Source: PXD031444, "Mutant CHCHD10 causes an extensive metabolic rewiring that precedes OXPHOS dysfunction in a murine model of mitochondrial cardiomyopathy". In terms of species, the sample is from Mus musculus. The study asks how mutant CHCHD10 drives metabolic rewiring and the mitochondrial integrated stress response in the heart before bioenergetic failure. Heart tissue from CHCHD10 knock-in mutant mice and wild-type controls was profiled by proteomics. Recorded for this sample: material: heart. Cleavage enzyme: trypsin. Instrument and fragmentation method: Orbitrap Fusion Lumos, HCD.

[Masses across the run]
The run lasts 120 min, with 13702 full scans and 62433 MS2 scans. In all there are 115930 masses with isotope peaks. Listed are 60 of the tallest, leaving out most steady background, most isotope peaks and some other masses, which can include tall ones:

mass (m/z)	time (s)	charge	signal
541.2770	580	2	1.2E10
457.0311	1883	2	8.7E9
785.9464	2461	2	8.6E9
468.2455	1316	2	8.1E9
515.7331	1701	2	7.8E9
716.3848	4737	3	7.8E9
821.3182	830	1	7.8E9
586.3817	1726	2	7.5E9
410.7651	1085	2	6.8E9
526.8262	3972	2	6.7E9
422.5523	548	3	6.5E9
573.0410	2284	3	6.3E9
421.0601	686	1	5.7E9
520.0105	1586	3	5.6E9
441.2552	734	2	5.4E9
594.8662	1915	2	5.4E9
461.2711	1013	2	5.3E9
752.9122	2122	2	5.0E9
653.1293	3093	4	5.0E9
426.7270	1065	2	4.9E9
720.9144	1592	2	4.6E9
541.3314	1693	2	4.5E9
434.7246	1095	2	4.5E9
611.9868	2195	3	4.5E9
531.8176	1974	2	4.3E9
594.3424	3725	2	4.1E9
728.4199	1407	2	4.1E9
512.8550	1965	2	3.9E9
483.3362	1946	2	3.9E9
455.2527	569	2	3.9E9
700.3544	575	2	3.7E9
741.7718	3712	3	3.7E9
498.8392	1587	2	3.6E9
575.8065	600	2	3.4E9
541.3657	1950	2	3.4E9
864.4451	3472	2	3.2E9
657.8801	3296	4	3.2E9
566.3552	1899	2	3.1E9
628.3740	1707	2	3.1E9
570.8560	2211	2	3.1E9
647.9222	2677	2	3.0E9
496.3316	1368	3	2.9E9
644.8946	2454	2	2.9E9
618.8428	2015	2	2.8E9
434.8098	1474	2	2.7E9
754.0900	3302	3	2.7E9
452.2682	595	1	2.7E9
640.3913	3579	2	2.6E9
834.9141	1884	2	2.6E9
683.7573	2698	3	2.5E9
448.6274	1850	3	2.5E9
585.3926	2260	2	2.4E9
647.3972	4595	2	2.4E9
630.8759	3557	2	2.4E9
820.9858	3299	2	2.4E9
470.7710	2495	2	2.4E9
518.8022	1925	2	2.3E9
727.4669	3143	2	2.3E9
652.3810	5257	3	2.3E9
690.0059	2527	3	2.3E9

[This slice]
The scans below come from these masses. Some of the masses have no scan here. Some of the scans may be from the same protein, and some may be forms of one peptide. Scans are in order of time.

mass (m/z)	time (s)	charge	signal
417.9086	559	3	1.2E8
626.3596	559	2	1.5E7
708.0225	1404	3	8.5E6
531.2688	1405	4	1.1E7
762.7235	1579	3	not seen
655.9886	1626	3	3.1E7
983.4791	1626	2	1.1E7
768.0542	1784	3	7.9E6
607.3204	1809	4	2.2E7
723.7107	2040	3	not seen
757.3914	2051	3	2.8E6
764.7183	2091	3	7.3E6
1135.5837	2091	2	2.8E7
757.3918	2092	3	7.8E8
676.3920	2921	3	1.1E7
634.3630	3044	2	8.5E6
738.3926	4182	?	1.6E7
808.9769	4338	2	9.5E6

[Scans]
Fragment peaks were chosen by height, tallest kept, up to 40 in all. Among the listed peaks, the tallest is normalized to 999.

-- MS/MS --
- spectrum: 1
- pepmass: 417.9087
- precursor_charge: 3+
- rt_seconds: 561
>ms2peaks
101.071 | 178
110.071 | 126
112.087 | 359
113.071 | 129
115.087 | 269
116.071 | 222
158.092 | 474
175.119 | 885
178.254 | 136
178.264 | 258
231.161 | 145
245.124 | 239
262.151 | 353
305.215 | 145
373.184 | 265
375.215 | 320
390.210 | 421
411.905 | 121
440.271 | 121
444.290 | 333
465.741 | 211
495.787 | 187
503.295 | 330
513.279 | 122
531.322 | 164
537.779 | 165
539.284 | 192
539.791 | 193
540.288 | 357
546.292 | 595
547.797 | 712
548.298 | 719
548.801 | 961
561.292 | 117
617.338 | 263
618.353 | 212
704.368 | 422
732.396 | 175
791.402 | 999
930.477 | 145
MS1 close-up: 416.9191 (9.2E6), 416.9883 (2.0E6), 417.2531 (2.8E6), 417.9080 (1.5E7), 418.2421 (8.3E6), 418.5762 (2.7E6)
Annotated peaks:
- y1 +R, 175.119
- y2 +S, 262.151
- y3 +Q, 390.210
- y4 +L, 503.295
- y5 +N, 617.338
- y6 +S, 704.368
- y7 +S, 791.402
- b1++ +(+304.21)-R, 231.161
- b4++ +SSN, 375.215
- b6++ +LQ, 495.787
- y1-NH3, 158.092
- y2-NH3, 245.124
- y3-NH3, 373.184
- b2-NH3, 531.322
- b3-NH3, 618.353
- b4-NH3, 732.396
- prec-H2O+++, 411.905
- Q immonium, 101.071
- R-NH3 immonium, 112.087
- intact tag, 305.215
Interpretation: (+304.21)-RSSNLQSR [99%]

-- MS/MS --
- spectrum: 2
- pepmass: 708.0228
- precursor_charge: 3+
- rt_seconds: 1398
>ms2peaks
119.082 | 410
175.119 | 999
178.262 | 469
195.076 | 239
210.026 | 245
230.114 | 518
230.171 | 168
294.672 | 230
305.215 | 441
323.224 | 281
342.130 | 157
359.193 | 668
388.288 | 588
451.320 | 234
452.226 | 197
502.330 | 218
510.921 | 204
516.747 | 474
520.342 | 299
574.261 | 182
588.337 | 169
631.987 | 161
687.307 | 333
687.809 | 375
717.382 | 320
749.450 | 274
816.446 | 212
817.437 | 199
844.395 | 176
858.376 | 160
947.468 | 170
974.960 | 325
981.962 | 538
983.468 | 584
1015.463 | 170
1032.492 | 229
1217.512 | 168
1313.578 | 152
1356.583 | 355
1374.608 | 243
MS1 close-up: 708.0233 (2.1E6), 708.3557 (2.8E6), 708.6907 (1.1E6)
Annotated peaks:
- y1 +R, 175.119
- y4 +WAR, 588.337
- y4++, 294.672
- y5 +E, 717.382
- y5++, 359.193
- y7++ +AD, 452.226
- y8 +E, 1032.492
- y8++, 516.747
- y9++ +D, 574.261
- y11++ +PE, 687.307
- b2 +TQ, 230.114
- b4 +SK(+304.21), 749.450
- y8-NH3, 1015.463
- y11-NH3, 1356.583
- internal PED, 342.130
- internal SK(+304.21)-H2O, 502.330
- internal SK(+304.21), 520.342
- intact tag, 305.215
- y11++ iso1, 687.809
Interpretation: TQSK(+304.21)PEDEADEWARR [99%]

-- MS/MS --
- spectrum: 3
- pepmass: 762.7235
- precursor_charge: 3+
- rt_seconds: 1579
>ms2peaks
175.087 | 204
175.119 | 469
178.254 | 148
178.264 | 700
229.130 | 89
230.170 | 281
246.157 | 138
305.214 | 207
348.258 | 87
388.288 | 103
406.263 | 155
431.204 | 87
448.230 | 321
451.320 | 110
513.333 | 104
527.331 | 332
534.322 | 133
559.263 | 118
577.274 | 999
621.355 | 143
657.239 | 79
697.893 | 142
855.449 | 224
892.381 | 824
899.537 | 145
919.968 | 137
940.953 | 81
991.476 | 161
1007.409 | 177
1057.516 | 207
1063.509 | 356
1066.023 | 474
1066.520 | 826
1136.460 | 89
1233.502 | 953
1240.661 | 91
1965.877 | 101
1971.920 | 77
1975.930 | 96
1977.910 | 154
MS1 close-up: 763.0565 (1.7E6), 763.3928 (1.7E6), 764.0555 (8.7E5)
Annotated peaks:
- y1 +R, 175.119
- y2 +A, 246.157
- y3 +W(+15.99), 448.230
- y4 +E, 577.274
- y7 +EAD, 892.381
- y8 +D, 1007.409
- y9 +E, 1136.460
- y10 +P, 1233.502
- y13++ +QSK(+304.21), 940.953
- b1 +(+304.21)-T, 406.263
- b2 +Q, 534.322
- b3 +S, 621.355
- b4++ +K(+304.21), 527.331
- b7++ +PED, 697.893
- b10++ +EAD, 855.449
- b11++ +E, 919.968
- y2-NH3, 229.130
- y3-NH3, 431.204
- y4-H2O, 559.263
- internal PEDEAD, 657.239
- intact tag, 305.214
Interpretation: (+304.21)-TQSK(+304.21)PEDEADEW(+15.99)AR [90%]

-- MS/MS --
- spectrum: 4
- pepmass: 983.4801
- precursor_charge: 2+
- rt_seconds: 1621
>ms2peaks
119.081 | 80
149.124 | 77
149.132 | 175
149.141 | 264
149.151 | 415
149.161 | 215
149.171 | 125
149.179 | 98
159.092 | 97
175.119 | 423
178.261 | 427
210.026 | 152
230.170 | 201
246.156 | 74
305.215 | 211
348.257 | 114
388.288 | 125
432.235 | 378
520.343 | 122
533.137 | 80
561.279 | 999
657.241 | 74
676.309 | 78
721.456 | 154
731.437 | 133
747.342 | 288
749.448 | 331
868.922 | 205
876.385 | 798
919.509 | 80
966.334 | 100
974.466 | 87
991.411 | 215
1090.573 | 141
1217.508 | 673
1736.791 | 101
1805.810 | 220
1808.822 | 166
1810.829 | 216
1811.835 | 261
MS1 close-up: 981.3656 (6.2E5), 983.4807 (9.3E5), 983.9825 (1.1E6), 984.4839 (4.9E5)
Relative to scan 2, this peptide measures about 156.10 Da lighter. Shared peaks include scan 2's b4 and y1. Moved by the same mass: scan 2's y4 to 432.235 (y3 here), y5 to 561.279 (y4 here), y8 to 876.385 (y7 here).
Annotated peaks:
- y1 +R, 175.119
- y2 +A, 246.156
- y3 +W, 432.235
- y4 +E, 561.279
- y5 +D, 676.309
- y6 +A, 747.342
- y7 +E, 876.385
- y8 +D, 991.411
- y10 +PE, 1217.508
- y12++ +SK(+304.21), 868.922
- b4, 749.448
- b7 +PED, 1090.573
- b4-H2O, 731.437
- a4, 721.456
- prec-H2O++, 974.466
- internal SK(+304.21), 520.343
- internal PEDEAD, 657.241
- W immonium, 159.092
- intact tag, 305.215
Interpretation: TQSK(+304.21)PEDEADEWAR [99%]

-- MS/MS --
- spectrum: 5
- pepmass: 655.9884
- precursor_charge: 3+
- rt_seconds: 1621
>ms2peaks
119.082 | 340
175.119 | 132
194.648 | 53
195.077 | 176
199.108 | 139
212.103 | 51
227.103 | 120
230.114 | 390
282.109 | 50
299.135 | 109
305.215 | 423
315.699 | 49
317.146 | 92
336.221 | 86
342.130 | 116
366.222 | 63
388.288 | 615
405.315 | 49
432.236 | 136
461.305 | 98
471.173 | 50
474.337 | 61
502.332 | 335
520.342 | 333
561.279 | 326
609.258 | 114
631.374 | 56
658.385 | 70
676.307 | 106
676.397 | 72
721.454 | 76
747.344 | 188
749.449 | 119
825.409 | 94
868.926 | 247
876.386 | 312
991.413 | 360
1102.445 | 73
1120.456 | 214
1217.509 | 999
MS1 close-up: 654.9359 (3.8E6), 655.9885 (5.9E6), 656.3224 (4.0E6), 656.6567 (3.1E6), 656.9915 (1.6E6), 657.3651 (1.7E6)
The same neutral mass as scan 4, at another charge and at about the same time. Shared peaks include scan 4's y3, y4, y5, y6, y7, y8, y10 and y12++.
Annotated peaks:
- y1 +R, 175.119
- y3 +WA, 432.236
- y4 +E, 561.279
- y5 +D, 676.307
- y6 +A, 747.344
- y7 +E, 876.386
- y8 +D, 991.413
- y9 +E, 1120.456
- y10 +P, 1217.509
- y10++, 609.258
- y11++ +K(+304.21), 825.409
- y12++ +S, 868.926
- b2 +TQ, 230.114
- b3 +S, 317.146
- b4 +K(+304.21), 749.449
- y9-H2O, 1102.445
- b2-H2O, 212.103
- b3-H2O, 299.135
- b4-H2O++, 366.222
- a4, 721.454
- internal PE-CO, 199.108
- internal PE, 227.103
- internal PED, 342.130
- internal PEDE, 471.173
- internal SK(+304.21)-H2O, 502.332
- internal SK(+304.21), 520.342
- intact tag, 305.215
Interpretation: TQSK(+304.21)PEDEADEWAR [99%]

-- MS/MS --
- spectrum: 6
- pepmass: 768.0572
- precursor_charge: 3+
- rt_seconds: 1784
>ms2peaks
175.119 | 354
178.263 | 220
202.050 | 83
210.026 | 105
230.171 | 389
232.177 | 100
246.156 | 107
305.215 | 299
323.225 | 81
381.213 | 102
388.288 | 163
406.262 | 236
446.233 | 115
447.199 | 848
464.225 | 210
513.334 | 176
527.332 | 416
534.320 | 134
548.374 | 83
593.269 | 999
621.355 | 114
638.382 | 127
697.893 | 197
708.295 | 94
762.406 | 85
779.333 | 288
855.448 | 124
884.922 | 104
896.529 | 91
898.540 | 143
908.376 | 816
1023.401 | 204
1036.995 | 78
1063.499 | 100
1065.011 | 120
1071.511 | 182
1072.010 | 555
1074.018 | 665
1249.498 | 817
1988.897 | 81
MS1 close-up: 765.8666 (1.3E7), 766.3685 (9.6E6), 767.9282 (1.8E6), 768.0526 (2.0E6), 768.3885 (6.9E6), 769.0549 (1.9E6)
Against scan 3, this peptide measures about 16.00 Da heavier. The peaks in common include that scan's b1, b2, b3, b4++, b7++, b10++, y1 and y2. Shifted by that mass: that scan's y3 to 464.225, y4 to 593.269, y7 to 908.376, y8 to 1023.401, y10 to 1249.498.
Annotated peaks:
- y1 +R, 175.119
- y2 +A, 246.156
- y3 +W(+31.99), 464.225
- y4 +E, 593.269
- y5 +D, 708.295
- y6 +A, 779.333
- y7 +E, 908.376
- y8 +D, 1023.401
- y10 +PE, 1249.498
- y12++ +SK(+304.21), 884.922
- b1 +(+304.21)-T, 406.262
- b2 +Q, 534.320
- b3 +S, 621.355
- b4++ +K(+304.21), 527.332
- b7++ +PED, 697.893
- b10++ +EAD, 855.448
- y3-NH3, 447.199
- intact tag, 305.215
Interpretation: (+304.21)-TQSK(+304.21)PEDEADEW(+31.99)AR [90%]

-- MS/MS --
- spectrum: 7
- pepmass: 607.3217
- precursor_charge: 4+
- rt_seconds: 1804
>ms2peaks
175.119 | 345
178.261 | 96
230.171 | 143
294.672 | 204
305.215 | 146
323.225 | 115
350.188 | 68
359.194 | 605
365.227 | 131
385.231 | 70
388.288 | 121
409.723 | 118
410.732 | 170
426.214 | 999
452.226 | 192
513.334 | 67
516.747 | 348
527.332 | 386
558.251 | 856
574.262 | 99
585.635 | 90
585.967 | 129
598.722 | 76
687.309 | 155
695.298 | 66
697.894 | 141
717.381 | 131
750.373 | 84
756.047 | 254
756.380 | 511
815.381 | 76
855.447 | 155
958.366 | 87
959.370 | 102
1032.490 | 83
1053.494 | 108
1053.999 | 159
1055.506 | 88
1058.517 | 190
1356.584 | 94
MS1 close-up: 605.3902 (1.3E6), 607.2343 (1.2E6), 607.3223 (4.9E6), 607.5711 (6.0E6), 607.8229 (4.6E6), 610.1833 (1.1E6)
Against scan 2, this peptide measures about 304.21 Da heavier. Shared peaks include that scan's y4++, y5, y5++, y7++, y8, y8++, y9++ and y11++.
Annotated peaks:
- y1 +R, 175.119
- y4++ +WAR, 294.672
- y5 +E, 717.381
- y5++, 359.194
- y7++ +AD, 452.226
- y8 +E, 1032.490
- y8++, 516.747
- y9++ +D, 574.262
- y11++ +PE, 687.309
- b4++, 527.332
- b7++ +PED, 697.894
- b10++ +EAD, 855.447
- y3-NH3, 385.231
- y5-H2O++, 350.188
- y6-NH3, 815.381
- y11-NH3, 1356.584
- intact tag, 305.215
Interpretation: (+304.21)-TQSK(+304.21)PEDEADEWARR [99%]

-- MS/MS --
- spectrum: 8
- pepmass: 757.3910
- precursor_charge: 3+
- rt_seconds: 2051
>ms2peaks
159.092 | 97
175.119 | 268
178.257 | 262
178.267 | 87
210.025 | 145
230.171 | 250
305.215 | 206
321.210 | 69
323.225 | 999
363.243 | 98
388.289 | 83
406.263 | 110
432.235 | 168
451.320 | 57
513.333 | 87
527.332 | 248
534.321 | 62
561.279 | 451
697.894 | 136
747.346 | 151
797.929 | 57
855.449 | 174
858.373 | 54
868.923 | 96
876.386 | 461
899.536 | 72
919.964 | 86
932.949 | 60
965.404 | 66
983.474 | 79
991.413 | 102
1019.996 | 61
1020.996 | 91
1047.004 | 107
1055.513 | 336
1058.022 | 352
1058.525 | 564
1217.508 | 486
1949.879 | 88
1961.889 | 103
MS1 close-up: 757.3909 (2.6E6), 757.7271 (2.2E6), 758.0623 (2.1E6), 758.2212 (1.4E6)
Compared with scan 4, the neutral mass is about 304.21 Da heavier. Recurring here: that scan's y1, y3, y4, y6, y7, y8, y10 and y12++.
Annotated peaks:
- y1 +R, 175.119
- y3 +WA, 432.235
- y4 +E, 561.279
- y6 +AD, 747.346
- y7 +E, 876.386
- y8 +D, 991.413
- y10 +PE, 1217.508
- y12++ +SK(+304.21), 868.923
- y13++ +Q, 932.949
- b1 +(+304.21)-T, 406.263
- b2 +Q, 534.321
- b4++ +SK(+304.21), 527.332
- b7++ +PED, 697.894
- b9++ +EA, 797.929
- b10++ +D, 855.449
- b11++ +E, 919.964
- y7-H2O, 858.373
- W immonium, 159.092
- intact tag, 305.215
Interpretation: (+304.21)-TQSK(+304.21)PEDEADEWAR [99%]

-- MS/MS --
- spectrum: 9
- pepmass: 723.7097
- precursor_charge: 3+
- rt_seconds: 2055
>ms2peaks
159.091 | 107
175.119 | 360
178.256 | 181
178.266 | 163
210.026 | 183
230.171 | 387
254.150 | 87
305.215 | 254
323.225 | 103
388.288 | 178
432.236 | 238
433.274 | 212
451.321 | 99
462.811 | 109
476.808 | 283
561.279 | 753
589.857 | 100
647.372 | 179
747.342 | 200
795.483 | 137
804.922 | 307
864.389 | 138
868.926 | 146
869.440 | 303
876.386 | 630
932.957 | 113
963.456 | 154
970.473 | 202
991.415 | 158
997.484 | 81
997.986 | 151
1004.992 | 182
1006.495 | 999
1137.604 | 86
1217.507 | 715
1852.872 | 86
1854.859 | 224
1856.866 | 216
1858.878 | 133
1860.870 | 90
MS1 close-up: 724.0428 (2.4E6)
Against scan 8, the neutral mass is about 101.04 Da lighter. Recurring here: that scan's y1, y3, y4, y6, y7, y8, y10 and y12++. Shifted by that mass, divided by the ion's charge: that scan's b2 to 433.274 (b1 here), b4++ to 476.808 (b3++ here), b7++ to 647.372 (b6++ here), b10++ to 804.922 (b9++ here), b11++ to 869.440 (b10++ here).
Annotated peaks:
- y1 +R, 175.119
- y3 +WA, 432.236
- y4 +E, 561.279
- y6 +AD, 747.342
- y7 +E, 876.386
- y8 +D, 991.415
- y10 +PE, 1217.507
- y12++ +SK(+304.21), 868.926
- b1 +(+304.21)-Q, 433.274
- b3++ +SK(+304.21), 476.808
- b5++ +PE, 589.857
- b6++ +D, 647.372
- b9++ +EAD, 804.922
- b10++ +E, 869.440
- W immonium, 159.091
- intact tag, 305.215
Interpretation: (+304.21)-QSK(+304.21)PEDEADEWAR [99%]

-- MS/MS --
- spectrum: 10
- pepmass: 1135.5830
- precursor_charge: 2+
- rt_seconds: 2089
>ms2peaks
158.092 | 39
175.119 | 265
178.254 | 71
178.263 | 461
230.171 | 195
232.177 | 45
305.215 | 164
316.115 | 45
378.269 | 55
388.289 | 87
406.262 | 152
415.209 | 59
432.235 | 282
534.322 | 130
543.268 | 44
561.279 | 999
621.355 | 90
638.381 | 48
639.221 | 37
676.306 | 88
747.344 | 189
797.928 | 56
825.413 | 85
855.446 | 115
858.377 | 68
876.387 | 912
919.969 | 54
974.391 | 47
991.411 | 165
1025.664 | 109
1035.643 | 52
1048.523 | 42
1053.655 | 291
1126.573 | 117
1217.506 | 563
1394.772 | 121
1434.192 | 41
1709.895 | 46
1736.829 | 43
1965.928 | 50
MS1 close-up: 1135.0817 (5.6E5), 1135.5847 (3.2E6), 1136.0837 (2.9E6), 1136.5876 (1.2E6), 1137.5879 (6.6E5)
The same neutral mass as scan 8, in a different charge state. Recurring here: scan 8's b11++, y1, y3, y4, y6, y7, y8 and y10.
Annotated peaks:
- y1 +R, 175.119
- y3 +WA, 432.235
- y4 +E, 561.279
- y5 +D, 676.306
- y6 +A, 747.344
- y7 +E, 876.387
- y8 +D, 991.411
- y10 +PE, 1217.506
- y11++ +K(+304.21), 825.413
- y12 +S, 1736.829
- b1 +(+304.21)-T, 406.262
- b2 +Q, 534.322
- b3 +S, 621.355
- b4 +K(+304.21), 1053.655
- b7 +PED, 1394.772
- b9++ +EA, 797.928
- b10 +D, 1709.895
- b10++, 855.446
- b11++ +E, 919.969
- b13++ +WA, 1048.523
- y1-NH3, 158.092
- y3-NH3, 415.209
- y4-H2O, 543.268
- y7-H2O, 858.377
- y8-NH3, 974.391
- b4-H2O, 1035.643
- a1, 378.269
- a4, 1025.664
- prec-H2O++, 1126.573
- internal DEA, 316.115
- intact tag, 305.215
Interpretation: (+304.21)-TQSK(+304.21)PEDEADEWAR [99%]

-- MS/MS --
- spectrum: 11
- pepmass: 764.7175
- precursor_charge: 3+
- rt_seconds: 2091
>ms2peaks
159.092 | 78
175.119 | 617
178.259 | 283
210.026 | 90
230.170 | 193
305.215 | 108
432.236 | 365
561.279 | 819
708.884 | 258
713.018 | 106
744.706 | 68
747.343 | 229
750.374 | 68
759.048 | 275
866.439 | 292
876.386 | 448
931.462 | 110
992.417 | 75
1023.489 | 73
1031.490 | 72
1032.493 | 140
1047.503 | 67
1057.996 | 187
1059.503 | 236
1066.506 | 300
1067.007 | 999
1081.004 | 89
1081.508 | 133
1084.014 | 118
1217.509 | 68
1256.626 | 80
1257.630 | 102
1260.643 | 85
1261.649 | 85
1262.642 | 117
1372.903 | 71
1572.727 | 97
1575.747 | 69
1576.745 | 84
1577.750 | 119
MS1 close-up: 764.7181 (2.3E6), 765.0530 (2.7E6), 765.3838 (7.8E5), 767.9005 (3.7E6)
Annotated peaks:
- y1 +R, 175.119
- y3 +WA, 432.236
- y4 +E, 561.279
- y6 +AD, 747.343
- y7 +E, 876.386
- b7++, 708.884
- b10++ +EAD, 866.439
- prec-NH3+++, 759.048
- W immonium, 159.092
- intact tag, 305.215
Interpretation: (+304.21)-TQSK(+304.21)PEDEADEWAR, carrying a sodium ion in place of a proton (+21.982 Da) at an undetermined site [40%] / another sequence or form [60%]

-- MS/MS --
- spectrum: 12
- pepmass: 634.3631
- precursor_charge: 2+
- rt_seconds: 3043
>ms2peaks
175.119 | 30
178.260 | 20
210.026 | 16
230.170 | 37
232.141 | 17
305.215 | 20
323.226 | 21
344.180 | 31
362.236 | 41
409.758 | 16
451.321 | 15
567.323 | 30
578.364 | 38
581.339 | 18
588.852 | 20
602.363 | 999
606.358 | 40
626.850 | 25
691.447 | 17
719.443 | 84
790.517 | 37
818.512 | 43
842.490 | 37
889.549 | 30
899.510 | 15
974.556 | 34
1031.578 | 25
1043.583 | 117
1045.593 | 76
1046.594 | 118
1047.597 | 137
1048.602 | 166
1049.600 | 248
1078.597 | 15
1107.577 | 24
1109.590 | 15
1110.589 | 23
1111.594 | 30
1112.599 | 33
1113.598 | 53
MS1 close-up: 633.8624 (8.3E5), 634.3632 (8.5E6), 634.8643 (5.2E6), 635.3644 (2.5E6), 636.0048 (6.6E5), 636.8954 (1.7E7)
Annotated peaks:
- y1 +R, 175.119
- y2 +G, 232.141
- b1 +(+304.21)-G, 362.236
- b3 +PF, 606.358
- b4 +L, 719.443
- b5 +V, 818.512
- b6 +A, 889.549
- y8-CH4SO, 842.490
- a3, 578.364
- a4, 691.447
- a5, 790.517
- prec-CH4SO++, 602.363
- intact tag, 305.215
Interpretation: (+304.21)-GPFLVAM(+15.99)GR [90%]

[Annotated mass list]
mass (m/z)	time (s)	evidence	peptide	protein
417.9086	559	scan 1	(+304.21)-RSSNLQSR	Ldb3
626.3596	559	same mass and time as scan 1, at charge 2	(+304.21)-RSSNLQSR	Ldb3
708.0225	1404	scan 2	TQSK(+304.21)PEDEADEWARR	Ldb3
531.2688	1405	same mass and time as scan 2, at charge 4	TQSK(+304.21)PEDEADEWARR	Ldb3
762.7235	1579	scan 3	(+304.21)-TQSK(+304.21)PEDEADEW(+15.99)AR	Ldb3
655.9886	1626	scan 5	TQSK(+304.21)PEDEADEWAR	Ldb3
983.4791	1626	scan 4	TQSK(+304.21)PEDEADEWAR	Ldb3
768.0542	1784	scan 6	(+304.21)-TQSK(+304.21)PEDEADEW(+31.99)AR	Ldb3
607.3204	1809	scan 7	(+304.21)-TQSK(+304.21)PEDEADEWARR	Ldb3
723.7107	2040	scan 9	(+304.21)-QSK(+304.21)PEDEADEWAR	Ldb3
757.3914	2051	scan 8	(+304.21)-TQSK(+304.21)PEDEADEWAR	Ldb3
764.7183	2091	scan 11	(+304.21)-TQSK(+304.21)PEDEADEWAR, carrying a sodium ion in place of a proton (+21.982 Da) at an undetermined site (only a guess)	Ldb3, if the peptide is right
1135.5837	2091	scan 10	(+304.21)-TQSK(+304.21)PEDEADEWAR	Ldb3
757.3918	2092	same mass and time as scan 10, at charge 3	(+304.21)-TQSK(+304.21)PEDEADEWAR	Ldb3
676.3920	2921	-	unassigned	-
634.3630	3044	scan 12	(+304.21)-GPFLVAM(+15.99)GR	Ldb3
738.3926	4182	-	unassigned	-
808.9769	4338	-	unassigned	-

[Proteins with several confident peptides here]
- Scans 1, 2, 3, 4, 5, 6, 7, 8, 9, 10 and 12: 5 peptides of LIM domain-binding protein 3 (Ldb3, Q9JKS4). These scans cover residues 249-270 and 556-564 of its 723 residues. Scan 11 may belong here too.